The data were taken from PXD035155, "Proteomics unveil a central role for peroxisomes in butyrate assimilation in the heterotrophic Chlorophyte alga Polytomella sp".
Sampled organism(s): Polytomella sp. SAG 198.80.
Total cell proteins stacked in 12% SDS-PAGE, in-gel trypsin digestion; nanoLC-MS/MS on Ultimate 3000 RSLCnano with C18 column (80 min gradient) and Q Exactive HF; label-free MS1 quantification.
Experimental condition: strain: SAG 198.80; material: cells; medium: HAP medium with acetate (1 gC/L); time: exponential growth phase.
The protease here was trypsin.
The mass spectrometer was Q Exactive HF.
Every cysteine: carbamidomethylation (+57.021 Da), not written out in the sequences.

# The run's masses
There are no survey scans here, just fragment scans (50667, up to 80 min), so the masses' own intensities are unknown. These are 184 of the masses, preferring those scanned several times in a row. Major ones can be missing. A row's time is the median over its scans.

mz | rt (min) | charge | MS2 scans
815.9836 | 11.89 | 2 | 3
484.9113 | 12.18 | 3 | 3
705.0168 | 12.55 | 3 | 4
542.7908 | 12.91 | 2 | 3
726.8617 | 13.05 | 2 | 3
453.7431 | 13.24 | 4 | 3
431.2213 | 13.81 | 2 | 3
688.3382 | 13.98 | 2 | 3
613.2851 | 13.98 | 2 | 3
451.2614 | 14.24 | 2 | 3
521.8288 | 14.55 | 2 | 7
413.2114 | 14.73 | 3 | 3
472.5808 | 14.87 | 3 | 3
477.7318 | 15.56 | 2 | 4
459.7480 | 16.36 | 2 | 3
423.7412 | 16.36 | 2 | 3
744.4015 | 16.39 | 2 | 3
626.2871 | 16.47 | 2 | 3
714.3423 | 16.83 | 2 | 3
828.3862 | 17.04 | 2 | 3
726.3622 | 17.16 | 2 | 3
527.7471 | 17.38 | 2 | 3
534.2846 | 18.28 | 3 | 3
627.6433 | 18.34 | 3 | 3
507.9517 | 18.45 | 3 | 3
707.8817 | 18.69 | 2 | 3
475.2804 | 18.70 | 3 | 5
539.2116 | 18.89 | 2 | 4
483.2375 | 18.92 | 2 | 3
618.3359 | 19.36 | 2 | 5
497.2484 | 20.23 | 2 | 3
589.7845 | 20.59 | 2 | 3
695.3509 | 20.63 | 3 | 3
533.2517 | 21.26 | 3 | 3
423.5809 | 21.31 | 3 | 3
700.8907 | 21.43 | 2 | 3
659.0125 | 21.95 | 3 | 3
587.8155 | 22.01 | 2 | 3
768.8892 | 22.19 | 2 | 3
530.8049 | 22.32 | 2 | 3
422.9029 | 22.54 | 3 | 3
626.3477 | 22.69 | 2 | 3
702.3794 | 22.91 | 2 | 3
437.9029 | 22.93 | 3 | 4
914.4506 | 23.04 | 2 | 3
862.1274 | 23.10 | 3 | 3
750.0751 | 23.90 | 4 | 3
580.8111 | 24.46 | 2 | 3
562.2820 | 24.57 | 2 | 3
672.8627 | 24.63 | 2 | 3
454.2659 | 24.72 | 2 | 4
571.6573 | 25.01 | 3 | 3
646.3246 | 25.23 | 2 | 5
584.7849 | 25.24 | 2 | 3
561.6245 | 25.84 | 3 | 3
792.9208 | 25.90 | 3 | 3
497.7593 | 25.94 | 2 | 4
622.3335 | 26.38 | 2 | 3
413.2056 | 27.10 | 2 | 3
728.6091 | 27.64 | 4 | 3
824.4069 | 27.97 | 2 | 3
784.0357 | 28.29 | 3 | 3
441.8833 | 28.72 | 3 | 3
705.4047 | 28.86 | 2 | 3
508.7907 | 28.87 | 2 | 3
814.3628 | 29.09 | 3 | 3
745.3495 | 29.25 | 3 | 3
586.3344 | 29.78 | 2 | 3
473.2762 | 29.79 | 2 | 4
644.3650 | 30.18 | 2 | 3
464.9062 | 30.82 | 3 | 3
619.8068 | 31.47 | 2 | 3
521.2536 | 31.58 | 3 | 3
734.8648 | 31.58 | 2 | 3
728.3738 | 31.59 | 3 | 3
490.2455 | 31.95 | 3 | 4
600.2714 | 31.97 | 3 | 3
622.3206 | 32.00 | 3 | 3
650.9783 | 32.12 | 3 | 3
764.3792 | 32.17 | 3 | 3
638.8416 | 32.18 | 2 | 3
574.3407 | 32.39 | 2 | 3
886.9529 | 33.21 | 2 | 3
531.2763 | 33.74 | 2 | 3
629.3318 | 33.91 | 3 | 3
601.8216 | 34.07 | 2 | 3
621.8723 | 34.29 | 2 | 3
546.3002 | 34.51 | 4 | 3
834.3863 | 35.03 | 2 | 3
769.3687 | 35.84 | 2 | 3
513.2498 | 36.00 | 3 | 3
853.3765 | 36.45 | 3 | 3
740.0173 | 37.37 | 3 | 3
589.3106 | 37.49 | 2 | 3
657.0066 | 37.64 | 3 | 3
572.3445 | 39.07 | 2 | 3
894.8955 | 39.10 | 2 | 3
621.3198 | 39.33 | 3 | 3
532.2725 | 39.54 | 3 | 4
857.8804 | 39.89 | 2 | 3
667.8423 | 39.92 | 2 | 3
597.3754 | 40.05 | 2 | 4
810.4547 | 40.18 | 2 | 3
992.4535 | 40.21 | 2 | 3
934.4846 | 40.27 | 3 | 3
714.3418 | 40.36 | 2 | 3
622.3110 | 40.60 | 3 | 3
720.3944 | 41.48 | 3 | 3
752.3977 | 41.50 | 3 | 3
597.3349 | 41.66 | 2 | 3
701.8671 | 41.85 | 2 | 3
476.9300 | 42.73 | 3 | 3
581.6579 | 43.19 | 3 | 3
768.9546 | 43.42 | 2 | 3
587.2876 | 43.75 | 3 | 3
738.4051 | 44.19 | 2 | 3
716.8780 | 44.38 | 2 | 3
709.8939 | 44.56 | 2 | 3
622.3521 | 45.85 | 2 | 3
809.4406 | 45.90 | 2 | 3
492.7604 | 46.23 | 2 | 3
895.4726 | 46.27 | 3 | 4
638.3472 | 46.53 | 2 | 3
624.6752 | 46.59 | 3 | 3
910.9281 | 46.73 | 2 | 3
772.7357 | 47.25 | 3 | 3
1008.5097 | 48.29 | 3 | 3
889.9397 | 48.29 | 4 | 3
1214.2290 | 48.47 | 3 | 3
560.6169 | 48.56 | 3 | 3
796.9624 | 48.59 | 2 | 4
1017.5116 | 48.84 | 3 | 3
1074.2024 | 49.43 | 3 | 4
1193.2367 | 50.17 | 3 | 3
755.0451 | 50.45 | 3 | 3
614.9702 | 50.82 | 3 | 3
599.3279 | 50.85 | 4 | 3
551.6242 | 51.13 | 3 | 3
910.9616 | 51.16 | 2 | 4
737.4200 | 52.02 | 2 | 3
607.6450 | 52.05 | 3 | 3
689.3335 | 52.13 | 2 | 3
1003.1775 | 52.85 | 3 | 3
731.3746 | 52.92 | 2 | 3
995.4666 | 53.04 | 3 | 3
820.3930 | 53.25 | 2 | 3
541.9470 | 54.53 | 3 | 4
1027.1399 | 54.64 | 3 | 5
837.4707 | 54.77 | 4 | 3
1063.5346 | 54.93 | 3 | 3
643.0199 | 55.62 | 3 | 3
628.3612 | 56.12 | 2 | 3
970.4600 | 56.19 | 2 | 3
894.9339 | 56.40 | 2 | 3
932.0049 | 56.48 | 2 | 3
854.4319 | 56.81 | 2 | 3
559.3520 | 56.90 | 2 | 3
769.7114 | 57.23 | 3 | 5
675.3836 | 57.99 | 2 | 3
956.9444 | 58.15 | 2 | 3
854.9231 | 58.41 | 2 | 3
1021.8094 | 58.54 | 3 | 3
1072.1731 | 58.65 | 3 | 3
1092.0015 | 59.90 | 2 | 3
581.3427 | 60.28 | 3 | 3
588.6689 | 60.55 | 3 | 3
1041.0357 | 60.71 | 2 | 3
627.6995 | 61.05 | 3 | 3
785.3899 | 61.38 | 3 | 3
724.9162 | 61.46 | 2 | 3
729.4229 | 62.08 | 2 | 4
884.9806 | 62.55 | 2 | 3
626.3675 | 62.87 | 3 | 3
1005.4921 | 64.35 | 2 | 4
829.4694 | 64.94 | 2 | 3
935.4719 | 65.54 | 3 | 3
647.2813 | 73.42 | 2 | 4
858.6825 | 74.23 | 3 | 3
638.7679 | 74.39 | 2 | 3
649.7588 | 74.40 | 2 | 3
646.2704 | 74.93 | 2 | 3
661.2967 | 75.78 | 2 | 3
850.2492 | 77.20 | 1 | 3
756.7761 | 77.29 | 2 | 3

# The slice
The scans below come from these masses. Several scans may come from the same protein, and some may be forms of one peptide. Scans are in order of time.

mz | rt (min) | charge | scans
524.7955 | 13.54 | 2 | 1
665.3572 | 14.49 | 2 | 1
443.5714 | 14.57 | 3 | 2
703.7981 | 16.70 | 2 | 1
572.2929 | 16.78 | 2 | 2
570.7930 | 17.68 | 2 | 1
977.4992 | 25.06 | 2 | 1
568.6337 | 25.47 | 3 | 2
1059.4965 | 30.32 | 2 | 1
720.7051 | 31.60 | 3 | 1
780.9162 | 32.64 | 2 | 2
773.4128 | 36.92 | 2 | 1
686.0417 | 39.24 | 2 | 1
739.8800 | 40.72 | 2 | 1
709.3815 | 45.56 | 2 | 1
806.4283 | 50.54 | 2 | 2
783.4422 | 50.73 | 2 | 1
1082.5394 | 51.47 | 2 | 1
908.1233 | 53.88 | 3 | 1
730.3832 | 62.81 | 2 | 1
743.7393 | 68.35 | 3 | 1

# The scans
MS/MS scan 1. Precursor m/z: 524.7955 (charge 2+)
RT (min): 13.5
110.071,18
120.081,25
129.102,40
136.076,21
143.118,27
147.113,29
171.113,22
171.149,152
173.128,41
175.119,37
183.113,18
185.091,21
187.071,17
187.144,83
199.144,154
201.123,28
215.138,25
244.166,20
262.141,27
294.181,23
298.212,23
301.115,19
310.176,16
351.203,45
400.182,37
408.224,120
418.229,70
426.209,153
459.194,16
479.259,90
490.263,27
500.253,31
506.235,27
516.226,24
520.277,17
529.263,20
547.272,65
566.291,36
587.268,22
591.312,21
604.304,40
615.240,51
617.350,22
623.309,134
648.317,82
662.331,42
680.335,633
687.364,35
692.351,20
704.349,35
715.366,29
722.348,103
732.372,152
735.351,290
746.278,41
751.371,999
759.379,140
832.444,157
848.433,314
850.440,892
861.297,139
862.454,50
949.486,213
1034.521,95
Match: VVVAGGSAGGFK (firm)
Fragment matches: 147.113 is y(1); 294.181 is y(2); 351.203 is y(3); 408.224 is y(4); 479.259 is y(5); 566.291 is y(6); 623.309 is y(7); 680.335 is y(8); 751.371 is y(9); 850.440 is y(10); 199.144 is b(2); 298.212 is b(3); 129.102 is y(1)-H2O; 662.331 is y(8)-H2O; 171.149 is a(2); 143.118 is internal VA-CO; 171.113 is internal VA; 120.081 is immonium F
Likely co-fragmented peptide: VTLSTEGVDK [z=2] - 201.123 is b(2); 262.141 is y(2); 418.229 is y(4); 547.272 is y(5); 648.317 is y(6); 735.351 is y(7); 848.433 is y(8); 949.486 is y(9)

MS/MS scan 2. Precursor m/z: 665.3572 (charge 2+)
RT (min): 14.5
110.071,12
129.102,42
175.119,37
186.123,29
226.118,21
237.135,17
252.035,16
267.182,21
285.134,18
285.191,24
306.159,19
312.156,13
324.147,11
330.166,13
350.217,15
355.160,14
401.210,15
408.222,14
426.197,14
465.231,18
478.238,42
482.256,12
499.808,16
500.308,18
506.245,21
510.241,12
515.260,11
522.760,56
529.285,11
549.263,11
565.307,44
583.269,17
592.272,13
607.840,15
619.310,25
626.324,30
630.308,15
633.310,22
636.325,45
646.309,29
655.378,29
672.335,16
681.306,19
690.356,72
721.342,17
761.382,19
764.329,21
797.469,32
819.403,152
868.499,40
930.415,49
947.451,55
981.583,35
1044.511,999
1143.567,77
Match: GKVPQEAIAEMR isolated at M+1 (firm)
Fragment matches: 175.119 is y(1); 306.159 is y(2); 690.356 is y(6); 819.403 is y(7); 947.451 is y(8); 1044.511 is y(9); 522.760 is y(9)²⁺; 186.123 is b(2); 285.191 is b(3); 465.231 is y(8)-H2O²⁺; 267.182 is b(3)-H2O; 226.118 is internal PQ; 355.160 is internal PQE; 426.197 is internal PQEA

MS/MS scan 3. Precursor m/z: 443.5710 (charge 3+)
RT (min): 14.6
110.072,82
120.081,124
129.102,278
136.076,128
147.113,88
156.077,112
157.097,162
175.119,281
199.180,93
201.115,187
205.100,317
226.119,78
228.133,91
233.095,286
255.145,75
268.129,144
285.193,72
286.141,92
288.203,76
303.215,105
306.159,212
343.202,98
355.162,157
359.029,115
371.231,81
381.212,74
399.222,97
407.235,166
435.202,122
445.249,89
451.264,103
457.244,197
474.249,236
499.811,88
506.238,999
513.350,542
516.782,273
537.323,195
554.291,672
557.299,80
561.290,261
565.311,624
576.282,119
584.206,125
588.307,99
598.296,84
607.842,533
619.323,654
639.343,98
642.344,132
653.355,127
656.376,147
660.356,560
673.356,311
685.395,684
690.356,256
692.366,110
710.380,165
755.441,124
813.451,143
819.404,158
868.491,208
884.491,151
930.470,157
Match: GKVPQEAIAEMR (firm)
Fragment matches: 175.119 is y(1); 306.159 is y(2); 435.202 is y(3); 506.238 is y(4); 619.323 is y(5); 690.356 is y(6); 819.404 is y(7); 285.193 is b(3); 639.343 is b(6); 710.380 is b(7); 692.366 is b(7)-H2O; 355.162 is internal PQE

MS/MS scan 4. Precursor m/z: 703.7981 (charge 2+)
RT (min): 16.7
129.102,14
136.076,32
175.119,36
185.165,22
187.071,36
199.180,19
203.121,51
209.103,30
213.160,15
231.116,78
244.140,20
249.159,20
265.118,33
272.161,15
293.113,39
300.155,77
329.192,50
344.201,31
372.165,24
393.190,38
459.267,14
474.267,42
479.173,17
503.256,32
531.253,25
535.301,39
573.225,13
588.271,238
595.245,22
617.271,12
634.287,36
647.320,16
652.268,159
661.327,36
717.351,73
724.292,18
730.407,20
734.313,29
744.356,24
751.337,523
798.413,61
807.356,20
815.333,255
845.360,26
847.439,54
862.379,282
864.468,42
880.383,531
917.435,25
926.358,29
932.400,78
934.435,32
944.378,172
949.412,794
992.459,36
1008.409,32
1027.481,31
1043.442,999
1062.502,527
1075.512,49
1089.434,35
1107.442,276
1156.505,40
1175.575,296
Match: DAIYEYGSDAM(ox)R (firm)
Fragment matches: 175.119 is y(1); 393.190 is y(3); 595.245 is y(5); 652.268 is y(6); 815.333 is y(7); 944.378 is y(8); 1107.442 is y(9); 187.071 is b(2); 300.155 is b(3); 329.192 is y(3)-CH4SO; 531.253 is y(5)-CH4SO; 588.271 is y(6)-CH4SO; 751.337 is y(7)-CH4SO; 880.383 is y(8)-CH4SO; 926.358 is y(8)-H2O; 1043.442 is y(9)-CH4SO; 1089.434 is y(9)-H2O; 272.161 is a(3); 136.076 is immonium Y
Likely co-fragmented peptide: MVIISNNCPTTR [z=2] - 231.116 is b(2); 344.201 is b(3); 474.267 is y(4); 862.379 is y(7); 949.412 is y(8); 1062.502 is y(9); 1175.575 is y(10)

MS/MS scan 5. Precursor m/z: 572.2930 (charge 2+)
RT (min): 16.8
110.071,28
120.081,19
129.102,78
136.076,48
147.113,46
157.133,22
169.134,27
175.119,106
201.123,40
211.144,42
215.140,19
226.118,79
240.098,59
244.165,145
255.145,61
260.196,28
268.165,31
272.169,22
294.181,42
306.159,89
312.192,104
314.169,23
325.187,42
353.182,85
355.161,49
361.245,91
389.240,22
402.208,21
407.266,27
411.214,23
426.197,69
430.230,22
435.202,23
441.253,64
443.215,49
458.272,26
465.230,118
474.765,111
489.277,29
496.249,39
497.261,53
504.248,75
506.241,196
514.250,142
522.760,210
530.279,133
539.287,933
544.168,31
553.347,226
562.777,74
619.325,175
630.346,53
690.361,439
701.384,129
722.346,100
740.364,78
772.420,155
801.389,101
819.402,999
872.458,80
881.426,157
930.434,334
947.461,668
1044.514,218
Against scan 3, this peptide measures about 185.12 Da lighter. The peaks in common include scan 3's y(1), y(2), y(3), y(4), y(5), y(6) and y(7).
Match: VPQEAIAEMR (firm)
Fragment matches: 175.119 is y(1); 306.159 is y(2); 435.202 is y(3); 506.241 is y(4); 619.325 is y(5); 690.361 is y(6); 819.402 is y(7); 947.461 is y(8); 1044.514 is y(9); 522.760 is y(9)²⁺; 325.187 is b(3); 801.389 is y(7)-H2O; 930.434 is y(8)-NH3; 465.230 is y(8)-H2O²⁺; 514.250 is y(9)-NH3²⁺; 169.134 is a(2); 226.118 is internal PQ; 314.169 is internal EAI; 355.161 is internal PQE; 426.197 is internal PQEA; 539.287 is internal PQEAI

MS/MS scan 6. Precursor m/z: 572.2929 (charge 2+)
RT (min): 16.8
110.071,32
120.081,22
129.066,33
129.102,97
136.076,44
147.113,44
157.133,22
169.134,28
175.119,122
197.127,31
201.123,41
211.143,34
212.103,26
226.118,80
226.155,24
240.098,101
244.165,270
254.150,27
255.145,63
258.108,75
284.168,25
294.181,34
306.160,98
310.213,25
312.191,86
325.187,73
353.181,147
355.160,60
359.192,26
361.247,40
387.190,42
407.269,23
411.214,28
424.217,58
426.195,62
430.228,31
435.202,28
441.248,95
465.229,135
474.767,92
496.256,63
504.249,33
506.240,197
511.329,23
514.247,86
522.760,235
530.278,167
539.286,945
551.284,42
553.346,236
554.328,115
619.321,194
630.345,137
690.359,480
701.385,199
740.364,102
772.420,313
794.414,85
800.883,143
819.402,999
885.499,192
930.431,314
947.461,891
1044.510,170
The same precursor as scan 5 and at about the same time. The peaks in common include that scan's y(3), y(4), y(5), y(6), y(7), y(8), y(9) and y(9)²⁺.
Match: VPQEAIAEMR (firm)
Fragment matches: 175.119 is y(1); 306.160 is y(2); 435.202 is y(3); 506.240 is y(4); 619.321 is y(5); 690.359 is y(6); 819.402 is y(7); 947.461 is y(8); 1044.510 is y(9); 522.760 is y(9)²⁺; 197.127 is b(2); 325.187 is b(3); 930.431 is y(8)-NH3; 465.229 is y(8)-H2O²⁺; 514.247 is y(9)-NH3²⁺; 169.134 is a(2); 226.118 is internal PQ; 240.098 is internal QE-H2O; 258.108 is internal QE; 355.160 is internal PQE; 426.195 is internal PQEA

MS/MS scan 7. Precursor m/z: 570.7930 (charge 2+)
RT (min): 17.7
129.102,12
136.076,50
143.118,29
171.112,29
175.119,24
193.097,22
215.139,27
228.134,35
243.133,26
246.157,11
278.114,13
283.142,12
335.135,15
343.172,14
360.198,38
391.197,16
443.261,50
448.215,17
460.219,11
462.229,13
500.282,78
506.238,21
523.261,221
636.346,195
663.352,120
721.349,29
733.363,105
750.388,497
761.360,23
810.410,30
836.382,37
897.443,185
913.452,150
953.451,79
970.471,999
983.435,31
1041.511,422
Match: VAGYNLYNAR (firm)
Fragment matches: 175.119 is y(1); 246.157 is y(2); 360.198 is y(3); 523.261 is y(4); 636.346 is y(5); 750.388 is y(6); 913.452 is y(7); 970.471 is y(8); 1041.511 is y(9); 171.112 is b(2); 228.134 is b(3); 391.197 is b(4); 343.172 is y(3)-NH3; 506.238 is y(4)-NH3; 733.363 is y(6)-NH3; 953.451 is y(8)-NH3; 143.118 is a(2); 278.114 is internal YN; 335.135 is internal GYN; 448.215 is internal GYNL; 136.076 is immonium Y

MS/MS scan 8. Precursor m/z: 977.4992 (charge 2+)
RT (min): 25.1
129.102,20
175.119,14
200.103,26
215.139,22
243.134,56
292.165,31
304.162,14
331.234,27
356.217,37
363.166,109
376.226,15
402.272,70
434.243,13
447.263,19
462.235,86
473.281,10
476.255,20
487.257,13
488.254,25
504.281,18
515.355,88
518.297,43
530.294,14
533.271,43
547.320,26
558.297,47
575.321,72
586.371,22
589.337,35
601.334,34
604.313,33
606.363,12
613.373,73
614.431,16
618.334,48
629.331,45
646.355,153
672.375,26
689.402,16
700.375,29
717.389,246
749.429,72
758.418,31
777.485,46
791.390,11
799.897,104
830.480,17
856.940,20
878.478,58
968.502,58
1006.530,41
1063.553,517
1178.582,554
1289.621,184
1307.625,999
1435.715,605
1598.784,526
Match: ELIYKEDGQEYAQVIR (firm)
Fragment matches: 175.119 is y(1); 586.371 is y(5); 749.429 is y(6); 878.478 is y(7); 1006.530 is y(8); 1063.553 is y(9); 1178.582 is y(10); 1307.625 is y(11); 1435.715 is y(12); 1598.784 is y(13); 799.897 is y(13)²⁺; 243.134 is b(2); 356.217 is b(3); 1289.621 is y(11)-H2O; 791.390 is y(13)-NH3²⁺; 758.418 is b(6)-H2O; 215.139 is a(2); 968.502 is prec-H2O²⁺; 200.103 is internal AQ; 292.165 is internal YK; 363.166 is internal YAQ; 462.235 is internal YAQV

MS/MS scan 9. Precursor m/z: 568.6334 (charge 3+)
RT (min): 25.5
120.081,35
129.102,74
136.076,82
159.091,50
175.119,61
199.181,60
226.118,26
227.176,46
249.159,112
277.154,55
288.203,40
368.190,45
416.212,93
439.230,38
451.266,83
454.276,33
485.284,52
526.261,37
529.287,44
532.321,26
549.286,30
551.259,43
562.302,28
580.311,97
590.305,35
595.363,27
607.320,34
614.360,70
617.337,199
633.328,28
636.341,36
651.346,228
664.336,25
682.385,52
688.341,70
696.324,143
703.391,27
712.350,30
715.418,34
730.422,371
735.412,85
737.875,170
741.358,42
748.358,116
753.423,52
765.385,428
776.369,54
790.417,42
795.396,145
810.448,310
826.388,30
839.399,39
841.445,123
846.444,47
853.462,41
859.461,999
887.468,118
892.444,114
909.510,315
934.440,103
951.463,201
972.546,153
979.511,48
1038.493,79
Match: KVPGVNASWNAEYIR (firm)
Fragment matches: 175.119 is y(1); 288.203 is y(2); 451.266 is y(3); 580.311 is y(4); 651.346 is y(5); 765.385 is y(6); 951.463 is y(7); 1038.493 is y(8); 595.363 is b(6); 753.423 is b(8); 562.302 is y(4)-H2O; 633.328 is y(5)-H2O; 748.358 is y(6)-NH3; 934.440 is y(7)-NH3; 735.412 is b(8)-H2O; 368.190 is internal PGVN; 439.230 is internal PGVNA; 526.261 is internal PGVNAS; 136.076 is immonium Y; 159.091 is immonium W

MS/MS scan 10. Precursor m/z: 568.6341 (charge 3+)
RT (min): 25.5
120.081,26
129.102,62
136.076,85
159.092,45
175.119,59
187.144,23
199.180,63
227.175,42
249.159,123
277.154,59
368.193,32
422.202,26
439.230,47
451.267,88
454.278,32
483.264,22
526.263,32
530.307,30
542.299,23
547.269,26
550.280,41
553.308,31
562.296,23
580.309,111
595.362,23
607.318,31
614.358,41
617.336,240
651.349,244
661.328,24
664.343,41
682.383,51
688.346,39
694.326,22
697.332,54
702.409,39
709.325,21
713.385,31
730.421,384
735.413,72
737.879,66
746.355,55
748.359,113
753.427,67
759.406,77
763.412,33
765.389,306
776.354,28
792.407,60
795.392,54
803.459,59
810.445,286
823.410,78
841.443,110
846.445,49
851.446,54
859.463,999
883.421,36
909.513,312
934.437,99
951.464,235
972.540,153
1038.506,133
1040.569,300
Same precursor as scan 9 and at about the same time. The peaks in common include scan 9's b(8), y(1), y(3), y(4), y(5), y(6), y(7) and y(8).
Match: KVPGVNASWNAEYIR (firm)
Fragment matches: 175.119 is y(1); 451.267 is y(3); 580.309 is y(4); 651.349 is y(5); 765.389 is y(6); 951.464 is y(7); 1038.506 is y(8); 595.362 is b(6); 753.427 is b(8); 562.296 is y(4)-H2O; 748.359 is y(6)-NH3; 934.437 is y(7)-NH3; 735.413 is b(8)-H2O; 368.193 is internal PGVN; 439.230 is internal PGVNA; 526.263 is internal PGVNAS; 136.076 is immonium Y; 159.092 is immonium W

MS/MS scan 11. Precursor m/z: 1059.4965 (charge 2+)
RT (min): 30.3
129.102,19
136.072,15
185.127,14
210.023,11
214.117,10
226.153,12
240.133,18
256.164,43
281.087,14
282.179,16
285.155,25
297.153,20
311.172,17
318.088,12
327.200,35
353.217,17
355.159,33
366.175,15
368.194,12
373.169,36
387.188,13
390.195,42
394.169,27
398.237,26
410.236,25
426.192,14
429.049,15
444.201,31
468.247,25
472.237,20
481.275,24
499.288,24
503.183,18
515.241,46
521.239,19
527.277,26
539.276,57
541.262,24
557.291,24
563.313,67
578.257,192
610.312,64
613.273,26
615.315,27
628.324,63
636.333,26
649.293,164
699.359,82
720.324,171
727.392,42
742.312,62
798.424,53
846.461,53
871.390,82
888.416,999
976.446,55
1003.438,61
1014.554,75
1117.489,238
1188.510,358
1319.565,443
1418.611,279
Match: ALAAATEAVMANDPAAAGMNEK isolated at M+1 (firm)
Fragment matches: 390.195 is y(3); 521.239 is y(4); 578.257 is y(5); 649.293 is y(6); 720.324 is y(7); 888.416 is y(9); 1003.438 is y(10); 1117.489 is y(11); 1188.510 is y(12); 1319.565 is y(13); 1418.611 is y(14); 185.127 is b(2); 256.164 is b(3); 327.200 is b(4); 398.237 is b(5); 499.288 is b(6); 628.324 is b(7); 699.359 is b(8); 798.424 is b(9); 129.102 is y(1)-H2O; 373.169 is y(3)-NH3; 871.390 is y(9)-NH3; 481.275 is b(6)-H2O; 610.312 is b(7)-H2O; 214.117 is internal AAA; 240.133 is internal PAA; 355.159 is internal DPAA

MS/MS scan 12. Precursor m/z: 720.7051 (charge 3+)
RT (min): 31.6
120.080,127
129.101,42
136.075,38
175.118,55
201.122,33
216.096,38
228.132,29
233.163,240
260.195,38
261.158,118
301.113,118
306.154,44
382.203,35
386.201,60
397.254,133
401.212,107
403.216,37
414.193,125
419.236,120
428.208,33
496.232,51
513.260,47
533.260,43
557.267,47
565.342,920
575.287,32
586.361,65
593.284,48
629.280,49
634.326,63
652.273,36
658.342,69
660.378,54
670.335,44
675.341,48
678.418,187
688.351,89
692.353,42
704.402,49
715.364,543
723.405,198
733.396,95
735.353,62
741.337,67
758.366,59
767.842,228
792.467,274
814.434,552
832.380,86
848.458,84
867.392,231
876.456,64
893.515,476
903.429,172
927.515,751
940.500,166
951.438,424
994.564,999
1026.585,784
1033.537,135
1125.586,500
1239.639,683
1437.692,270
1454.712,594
Match: IFTGSSLSQNMTTNLPAHIK (firm)
Fragment matches: 260.195 is y(2); 397.254 is y(3); 565.342 is y(5); 678.418 is y(6); 792.467 is y(7); 893.515 is y(8); 994.564 is y(9); 1125.586 is y(10); 1239.639 is y(11); 1454.712 is y(13); 261.158 is b(2); 593.284 is b(6); 129.101 is y(1)-H2O; 675.341 is y(12)-H2O²⁺; 1437.692 is y(13)-NH3; 401.212 is b(4)-H2O; 575.287 is b(6)-H2O; 688.351 is b(7)-H2O; 233.163 is a(2); 201.122 is internal SL; 216.096 is internal SQ; 228.132 is internal NL; 306.154 is internal PAH; 419.236 is internal LPAH; 120.080 is immonium F

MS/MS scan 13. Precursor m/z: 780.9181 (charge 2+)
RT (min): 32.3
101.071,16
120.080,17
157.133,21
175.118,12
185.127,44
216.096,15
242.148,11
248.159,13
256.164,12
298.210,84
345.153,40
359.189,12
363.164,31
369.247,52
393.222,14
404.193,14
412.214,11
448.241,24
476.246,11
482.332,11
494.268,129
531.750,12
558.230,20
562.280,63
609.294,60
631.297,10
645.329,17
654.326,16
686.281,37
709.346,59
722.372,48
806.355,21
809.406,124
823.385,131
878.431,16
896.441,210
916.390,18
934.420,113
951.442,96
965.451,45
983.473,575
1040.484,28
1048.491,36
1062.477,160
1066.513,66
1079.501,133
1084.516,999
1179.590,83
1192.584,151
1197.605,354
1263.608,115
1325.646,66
Match: ALLALQQNFNAETK (firm)
Fragment matches: 248.159 is y(2); 448.241 is y(4); 562.280 is y(5); 709.346 is y(6); 823.385 is y(7); 951.442 is y(8); 1079.501 is y(9); 1192.584 is y(10); 1263.608 is y(11); 185.127 is b(2); 298.210 is b(3); 369.247 is b(4); 482.332 is b(5); 359.189 is y(3)-H2O; 806.355 is y(7)-NH3; 934.420 is y(8)-NH3; 1062.477 is y(9)-NH3; 531.750 is y(9)-NH3²⁺; 157.133 is a(2); 101.071 is immonium Q; 120.080 is immonium F

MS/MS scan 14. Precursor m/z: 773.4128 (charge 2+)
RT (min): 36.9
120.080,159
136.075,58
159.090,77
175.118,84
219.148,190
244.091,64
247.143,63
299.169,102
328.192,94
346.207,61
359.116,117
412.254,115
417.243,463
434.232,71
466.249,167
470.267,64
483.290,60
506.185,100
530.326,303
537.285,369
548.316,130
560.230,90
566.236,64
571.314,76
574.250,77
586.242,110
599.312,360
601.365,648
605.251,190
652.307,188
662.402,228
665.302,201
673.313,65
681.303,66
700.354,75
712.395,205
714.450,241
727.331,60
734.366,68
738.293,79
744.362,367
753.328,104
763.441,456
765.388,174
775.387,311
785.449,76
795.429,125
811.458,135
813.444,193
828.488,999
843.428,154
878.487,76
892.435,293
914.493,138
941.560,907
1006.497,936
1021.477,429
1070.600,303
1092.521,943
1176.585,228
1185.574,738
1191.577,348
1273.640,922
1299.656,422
Match: VFDNEINIAIAQAK (firm)
Fragment matches: 346.207 is y(3); 417.243 is y(4); 530.326 is y(5); 601.365 is y(6); 714.450 is y(7); 828.488 is y(8); 247.143 is b(2); 605.251 is b(5); 811.458 is y(8)-NH3; 219.148 is a(2); 299.169 is internal NIA; 359.116 is internal DNE; 412.254 is internal INIA; 506.185 is internal FDNE; 120.080 is immonium F

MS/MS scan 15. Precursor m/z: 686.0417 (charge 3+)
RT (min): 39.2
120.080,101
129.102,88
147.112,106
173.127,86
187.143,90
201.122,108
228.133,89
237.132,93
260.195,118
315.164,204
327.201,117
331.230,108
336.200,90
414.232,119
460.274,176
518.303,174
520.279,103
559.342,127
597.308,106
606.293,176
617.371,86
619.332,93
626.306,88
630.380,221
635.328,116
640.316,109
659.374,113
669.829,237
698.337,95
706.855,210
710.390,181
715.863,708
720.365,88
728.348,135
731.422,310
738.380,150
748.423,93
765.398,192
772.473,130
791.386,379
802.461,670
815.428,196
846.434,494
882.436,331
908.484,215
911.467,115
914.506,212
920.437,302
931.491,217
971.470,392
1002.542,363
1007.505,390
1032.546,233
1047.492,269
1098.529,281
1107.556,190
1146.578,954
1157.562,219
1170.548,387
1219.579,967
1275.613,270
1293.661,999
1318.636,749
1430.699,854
Match: LSNLVVHFNTEATAVEALK (firm)
Fragment matches: 147.112 is y(1); 260.195 is y(2); 331.230 is y(3); 460.274 is y(4); 559.342 is y(5); 630.380 is y(6); 731.422 is y(7); 802.461 is y(8); 1032.546 is y(10); 1293.661 is y(12); 715.863 is y(13)²⁺; 765.398 is y(14)²⁺; 619.332 is y(17)³⁺; 201.122 is b(2); 315.164 is b(3); 129.102 is y(1)-H2O; 706.855 is y(13)-H2O²⁺; 173.127 is a(2); 327.201 is internal NLV; 336.200 is internal VVH; 414.232 is internal SNLV; 120.080 is immonium F

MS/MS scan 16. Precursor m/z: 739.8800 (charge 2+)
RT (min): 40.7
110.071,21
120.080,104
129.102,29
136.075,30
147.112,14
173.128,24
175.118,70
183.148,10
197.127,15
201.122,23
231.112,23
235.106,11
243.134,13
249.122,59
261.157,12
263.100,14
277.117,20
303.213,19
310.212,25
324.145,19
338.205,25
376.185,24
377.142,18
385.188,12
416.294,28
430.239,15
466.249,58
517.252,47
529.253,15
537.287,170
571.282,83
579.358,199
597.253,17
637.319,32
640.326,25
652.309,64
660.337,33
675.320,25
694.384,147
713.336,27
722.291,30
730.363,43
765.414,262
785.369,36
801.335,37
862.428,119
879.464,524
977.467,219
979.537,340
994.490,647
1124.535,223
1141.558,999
Match: (pyro)-QLIFDNADYIKR (firm)
Fragment matches: 175.118 is y(1); 303.213 is y(2); 416.294 is y(3); 579.358 is y(4); 694.384 is y(5); 765.414 is y(6); 879.464 is y(7); 994.490 is y(8); 1141.558 is y(9); 571.282 is y(9)²⁺; 338.205 is b(3); 977.467 is y(8)-NH3; 1124.535 is y(9)-NH3; 197.127 is a(2); 310.212 is a(3); 235.106 is internal FD-CO; 261.157 is internal IF; 263.100 is internal FD; 376.185 is internal IFD; 377.142 is internal FDN; 120.080 is immonium F; 136.075 is immonium Y

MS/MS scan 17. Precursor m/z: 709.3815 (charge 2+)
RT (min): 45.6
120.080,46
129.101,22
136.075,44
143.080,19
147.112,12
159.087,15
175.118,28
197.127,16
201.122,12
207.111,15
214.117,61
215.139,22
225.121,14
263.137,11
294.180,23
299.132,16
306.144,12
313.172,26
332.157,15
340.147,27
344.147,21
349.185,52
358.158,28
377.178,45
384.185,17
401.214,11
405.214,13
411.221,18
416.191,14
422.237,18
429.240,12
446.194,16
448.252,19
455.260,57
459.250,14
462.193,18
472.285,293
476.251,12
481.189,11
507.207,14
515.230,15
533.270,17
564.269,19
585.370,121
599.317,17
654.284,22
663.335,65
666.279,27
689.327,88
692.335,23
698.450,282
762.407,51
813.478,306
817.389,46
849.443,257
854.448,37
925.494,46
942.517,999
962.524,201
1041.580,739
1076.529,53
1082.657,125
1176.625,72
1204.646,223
Match: AAAYVEDLIPSLR (firm)
Fragment matches: 175.118 is y(1); 472.285 is y(4); 585.370 is y(5); 698.450 is y(6); 813.478 is y(7); 942.517 is y(8); 1041.580 is y(9); 1204.646 is y(10); 143.080 is b(2); 214.117 is b(3); 377.178 is b(4); 476.251 is b(5); 455.260 is y(4)-NH3; 925.494 is y(8)-NH3; 349.185 is a(4); 448.252 is a(5); 201.122 is internal SL; 263.137 is internal YV; 306.144 is internal AAY; 340.147 is internal EDL-H2O; 358.158 is internal EDL; 507.207 is internal YVED; 136.075 is immonium Y

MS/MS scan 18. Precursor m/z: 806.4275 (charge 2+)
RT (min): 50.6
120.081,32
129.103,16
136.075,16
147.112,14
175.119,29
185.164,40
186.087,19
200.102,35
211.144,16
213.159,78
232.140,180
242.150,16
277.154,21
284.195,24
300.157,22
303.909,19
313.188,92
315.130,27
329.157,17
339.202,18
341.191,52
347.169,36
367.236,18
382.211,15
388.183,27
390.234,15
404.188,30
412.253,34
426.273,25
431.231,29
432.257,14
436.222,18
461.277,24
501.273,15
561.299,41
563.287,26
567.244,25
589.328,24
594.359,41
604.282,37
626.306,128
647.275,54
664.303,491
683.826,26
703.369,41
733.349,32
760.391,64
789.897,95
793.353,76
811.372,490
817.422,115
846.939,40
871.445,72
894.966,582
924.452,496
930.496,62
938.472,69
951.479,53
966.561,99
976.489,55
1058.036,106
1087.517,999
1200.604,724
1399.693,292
Match: VLAQLYLFPYGN(deam)GR (firm)
Fragment matches: 175.119 is y(1); 232.140 is y(2); 347.169 is y(3); 404.188 is y(4); 567.244 is y(5); 664.303 is y(6); 811.372 is y(7); 924.452 is y(8); 1087.517 is y(9); 1200.604 is y(10); 1399.693 is y(12); 213.159 is b(2); 284.195 is b(3); 412.253 is b(4); 329.157 is y(3)-H2O; 647.275 is y(6)-NH3; 185.164 is a(2); 200.102 is internal AQ; 242.150 is internal QL; 277.154 is internal LY; 313.188 is internal LAQ; 426.273 is internal LAQL; 120.081 is immonium F; 136.075 is immonium Y

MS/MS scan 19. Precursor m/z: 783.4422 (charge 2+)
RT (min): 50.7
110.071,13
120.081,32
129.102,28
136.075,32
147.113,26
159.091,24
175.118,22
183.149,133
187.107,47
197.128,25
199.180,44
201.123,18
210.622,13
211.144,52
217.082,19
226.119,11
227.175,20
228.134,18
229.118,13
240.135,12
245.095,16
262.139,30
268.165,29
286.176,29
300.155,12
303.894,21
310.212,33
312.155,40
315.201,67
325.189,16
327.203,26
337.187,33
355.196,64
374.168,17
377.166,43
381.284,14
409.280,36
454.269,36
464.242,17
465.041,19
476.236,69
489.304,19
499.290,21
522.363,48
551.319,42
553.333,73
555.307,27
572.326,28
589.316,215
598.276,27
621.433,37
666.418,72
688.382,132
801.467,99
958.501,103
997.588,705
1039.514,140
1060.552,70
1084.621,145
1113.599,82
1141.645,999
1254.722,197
Match: DVPIGSPVLVLVDDK (firm)
Fragment matches: 147.113 is y(1); 262.139 is y(2); 377.166 is y(3); 476.236 is y(4); 589.316 is y(5); 688.382 is y(6); 801.467 is y(7); 997.588 is y(9); 1084.621 is y(10); 1141.645 is y(11); 1254.722 is y(12); 312.155 is b(3); 129.102 is y(1)-H2O; 464.242 is b(5)-H2O; 187.107 is a(2); 183.149 is internal PI-CO; 197.128 is internal VP; 211.144 is internal PI; 268.165 is internal PIG; 310.212 is internal VPI; 355.196 is internal PIGS; 409.280 is internal PVLV; 522.363 is internal PVLVL; 551.319 is internal PIGSPV; 621.433 is internal PVLVLV

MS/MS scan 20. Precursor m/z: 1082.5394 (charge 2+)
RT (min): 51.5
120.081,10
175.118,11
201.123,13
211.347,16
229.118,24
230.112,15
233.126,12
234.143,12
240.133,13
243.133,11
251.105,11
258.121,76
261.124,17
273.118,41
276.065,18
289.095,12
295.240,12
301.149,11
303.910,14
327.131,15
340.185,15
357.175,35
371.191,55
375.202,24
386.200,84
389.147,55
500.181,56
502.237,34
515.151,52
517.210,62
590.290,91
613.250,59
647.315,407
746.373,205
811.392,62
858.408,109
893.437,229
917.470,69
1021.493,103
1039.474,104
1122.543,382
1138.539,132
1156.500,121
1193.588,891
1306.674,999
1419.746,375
Match: VEQCDLIIATQFVGWQEK (firm)
Fragment matches: 590.290 is y(4); 647.315 is y(5); 746.373 is y(6); 893.437 is y(7); 1021.493 is y(8); 1122.543 is y(9); 1193.588 is y(10); 1306.674 is y(11); 1419.746 is y(12); 229.118 is b(2); 357.175 is b(3); 517.210 is b(4); 858.408 is b(7); 386.200 is y(3)-H2O; 500.181 is b(4)-NH3; 201.123 is a(2); 230.112 is internal TQ; 276.065 is internal CD; 289.095 is internal QC; 301.149 is internal ATQ; 375.202 is internal QFV; 389.147 is internal CDL; 120.081 is immonium F

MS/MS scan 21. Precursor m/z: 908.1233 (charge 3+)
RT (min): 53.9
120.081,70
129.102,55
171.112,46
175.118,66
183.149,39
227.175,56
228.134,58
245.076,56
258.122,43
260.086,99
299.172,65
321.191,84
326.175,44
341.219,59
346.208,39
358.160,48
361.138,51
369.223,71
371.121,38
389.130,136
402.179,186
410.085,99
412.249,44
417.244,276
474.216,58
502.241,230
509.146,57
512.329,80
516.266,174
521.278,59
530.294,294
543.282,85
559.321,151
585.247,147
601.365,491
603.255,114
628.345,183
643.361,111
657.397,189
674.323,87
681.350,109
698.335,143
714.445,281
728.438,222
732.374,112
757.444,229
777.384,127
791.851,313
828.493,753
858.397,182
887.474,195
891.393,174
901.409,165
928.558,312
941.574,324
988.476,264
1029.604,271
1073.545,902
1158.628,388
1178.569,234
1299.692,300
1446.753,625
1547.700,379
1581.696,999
Compared with scan 14, this peptide measures about 1176.54 Da heavier. Recurring here: scan 14's y(3), y(4), y(6), y(7) and y(8).
Match: SGDELTLM(ox)ADKVFDNEINIAIAQAK (good)
Fragment matches: 346.208 is y(3); 417.244 is y(4); 601.365 is y(6); 714.445 is y(7); 828.493 is y(8); 941.574 is y(9); 1299.692 is y(12); 1446.753 is y(13); 260.086 is b(3); 389.130 is b(4); 603.255 is b(6); 891.393 is b(16)²⁺; 129.102 is y(1)-H2O; 1158.628 is y(21)-H2O²⁺; 371.121 is b(4)-H2O; 585.247 is b(6)-H2O; 698.335 is b(7)-H2O; 299.172 is internal NIA; 341.219 is internal INI; 358.160 is internal DEL; 120.081 is immonium F

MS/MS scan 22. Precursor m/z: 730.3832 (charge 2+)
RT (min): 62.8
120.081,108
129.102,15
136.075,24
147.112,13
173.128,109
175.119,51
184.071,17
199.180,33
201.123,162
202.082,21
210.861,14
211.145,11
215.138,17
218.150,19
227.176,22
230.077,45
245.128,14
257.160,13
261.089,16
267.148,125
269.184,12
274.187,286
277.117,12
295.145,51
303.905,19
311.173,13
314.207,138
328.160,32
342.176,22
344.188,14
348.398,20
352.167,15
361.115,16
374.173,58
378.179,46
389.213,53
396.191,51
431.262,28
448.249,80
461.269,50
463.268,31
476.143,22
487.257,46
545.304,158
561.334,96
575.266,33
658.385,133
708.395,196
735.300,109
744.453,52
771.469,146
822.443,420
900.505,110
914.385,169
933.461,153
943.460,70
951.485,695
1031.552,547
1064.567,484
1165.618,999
Match: FFTLENFLSSVR (firm)
Fragment matches: 175.119 is y(1); 274.187 is y(2); 448.249 is y(4); 561.334 is y(5); 708.395 is y(6); 822.443 is y(7); 951.485 is y(8); 1064.567 is y(9); 1165.618 is y(10); 295.145 is b(2); 396.191 is b(3); 257.160 is y(2)-NH3; 344.188 is y(3)-NH3; 378.179 is b(3)-H2O; 267.148 is a(2); 173.128 is internal LS-CO; 201.123 is internal LS; 215.138 is internal TL; 120.081 is immonium F

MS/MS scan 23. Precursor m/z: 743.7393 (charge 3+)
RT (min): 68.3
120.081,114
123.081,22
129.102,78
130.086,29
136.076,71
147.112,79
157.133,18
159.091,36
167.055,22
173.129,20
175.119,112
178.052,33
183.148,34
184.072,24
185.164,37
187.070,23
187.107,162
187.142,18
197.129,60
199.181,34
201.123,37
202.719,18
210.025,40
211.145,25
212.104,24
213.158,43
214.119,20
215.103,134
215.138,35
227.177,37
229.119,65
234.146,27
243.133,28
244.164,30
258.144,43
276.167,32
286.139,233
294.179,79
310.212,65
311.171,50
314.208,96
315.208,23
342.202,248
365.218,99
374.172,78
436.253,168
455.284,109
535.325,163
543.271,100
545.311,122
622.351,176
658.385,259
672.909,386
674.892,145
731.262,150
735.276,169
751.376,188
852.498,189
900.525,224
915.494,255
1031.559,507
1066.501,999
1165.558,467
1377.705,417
Match: DVALGSPVLVLVEDAESVAAFK (firm)
Fragment matches: 147.112 is y(1); 294.179 is y(2); 365.218 is y(3); 436.253 is y(4); 535.325 is y(5); 622.351 is y(6); 1066.501 is y(10); 1165.558 is y(11); 1377.705 is y(13); 215.103 is b(2); 286.139 is b(3); 543.271 is b(6); 852.498 is b(9); 129.102 is y(1)-H2O; 130.086 is y(1)-NH3; 276.167 is y(2)-H2O; 187.107 is a(2); 258.144 is a(3); 185.164 is internal VL-CO; 187.070 is internal DA; 197.129 is internal PV; 201.123 is internal VE-CO; 213.158 is internal VL; 229.119 is internal VE; 310.212 is internal PVL; 342.202 is internal LVE; 120.081 is immonium F

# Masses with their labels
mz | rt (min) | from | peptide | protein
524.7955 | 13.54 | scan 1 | VVVAGGSAGGFK | Acetyltransferase component of pyruvate dehydrogenase complex (A0A7S0YMC2)
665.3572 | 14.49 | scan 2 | GKVPQEAIAEMR isolated at M+1 | leucine--tRNA ligase (A0A7S0UUZ6)
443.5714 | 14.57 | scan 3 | GKVPQEAIAEMR | leucine--tRNA ligase (A0A7S0UUZ6)
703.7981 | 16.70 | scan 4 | DAIYEYGSDAM(ox)R | leucine--tRNA ligase (A0A7S0UUZ6)
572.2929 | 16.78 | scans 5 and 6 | VPQEAIAEMR | leucine--tRNA ligase (A0A7S0UUZ6)
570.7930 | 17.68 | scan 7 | VAGYNLYNAR | leucine--tRNA ligase (A0A7S0UUZ6)
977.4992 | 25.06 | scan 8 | ELIYKEDGQEYAQVIR | Eukaryotic translation initiation factor 4C (A0A7S0YR93)
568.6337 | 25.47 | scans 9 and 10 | KVPGVNASWNAEYIR | Acetyltransferase component of pyruvate dehydrogenase complex (A0A7S0YMC2)
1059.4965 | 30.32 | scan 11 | ALAAATEAVMANDPAAAGMNEK isolated at M+1 | leucine--tRNA ligase (A0A7S0UUZ6)
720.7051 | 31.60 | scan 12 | IFTGSSLSQNMTTNLPAHIK | nad5
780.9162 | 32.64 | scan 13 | ALLALQQNFNAETK | leucine--tRNA ligase (A0A7S0UUZ6)
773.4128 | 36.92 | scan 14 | VFDNEINIAIAQAK | leucine--tRNA ligase (A0A7S0UUZ6)
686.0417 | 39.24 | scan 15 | LSNLVVHFNTEATAVEALK | leucine--tRNA ligase (A0A7S0UUZ6)
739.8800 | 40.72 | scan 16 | (pyro)-QLIFDNADYIKR | leucine--tRNA ligase (A0A7S0UUZ6)
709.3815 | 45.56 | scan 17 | AAAYVEDLIPSLR | leucine--tRNA ligase (A0A7S0UUZ6)
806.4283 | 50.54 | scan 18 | VLAQLYLFPYGN(deam)GR | nad5
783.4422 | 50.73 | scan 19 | DVPIGSPVLVLVDDK | Acetyltransferase component of pyruvate dehydrogenase complex (A0A7S0YMC2)
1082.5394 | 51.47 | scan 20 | VEQCDLIIATQFVGWQEK | leucine--tRNA ligase (A0A7S0UUZ6)
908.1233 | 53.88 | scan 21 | SGDELTLM(ox)ADKVFDNEINIAIAQAK | leucine--tRNA ligase (A0A7S0UUZ6)
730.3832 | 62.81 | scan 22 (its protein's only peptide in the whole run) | FFTLENFLSSVR | Uncharacterized protein (A0A7S0ULL8) (rests on one peptide)
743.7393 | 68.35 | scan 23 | DVALGSPVLVLVEDAESVAAFK | Acetyltransferase component of pyruvate dehydrogenase complex (A0A7S0YMC2)

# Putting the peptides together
- Scans 1, 9, 10, 19 and 23: 4 peptides of Acetyltransferase component of pyruvate dehydrogenase complex (PPAR00522_LOCUS18700, A0A7S0YMC2, Polytomella parva). These scans cover residues 112-133, 230-244, 452-466 and 559-570 of its 610 residues.
- Scans 2, 3, 4, 5, 6, 7, 11, 13, 14, 15, 16, 17, 20 and 21: 12 peptides of leucine--tRNA ligase (PPAR00522_LOCUS6220, A0A7S0UUZ6, Polytomella parva). These scans cover residues 659-670, 740-751, 801-825, 839-848, 930-942, 969-1000, 1006-1027, 1062-1073 and 1077-1095 of its 1124 residues.
- Scans 12 and 18: 2 peptides of NADH-ubiquinone oxidoreductase chain 5 (nad5, Q8LYV9, Polytomella parva). These scans cover residues 405-418 and 444-463 of its 529 residues.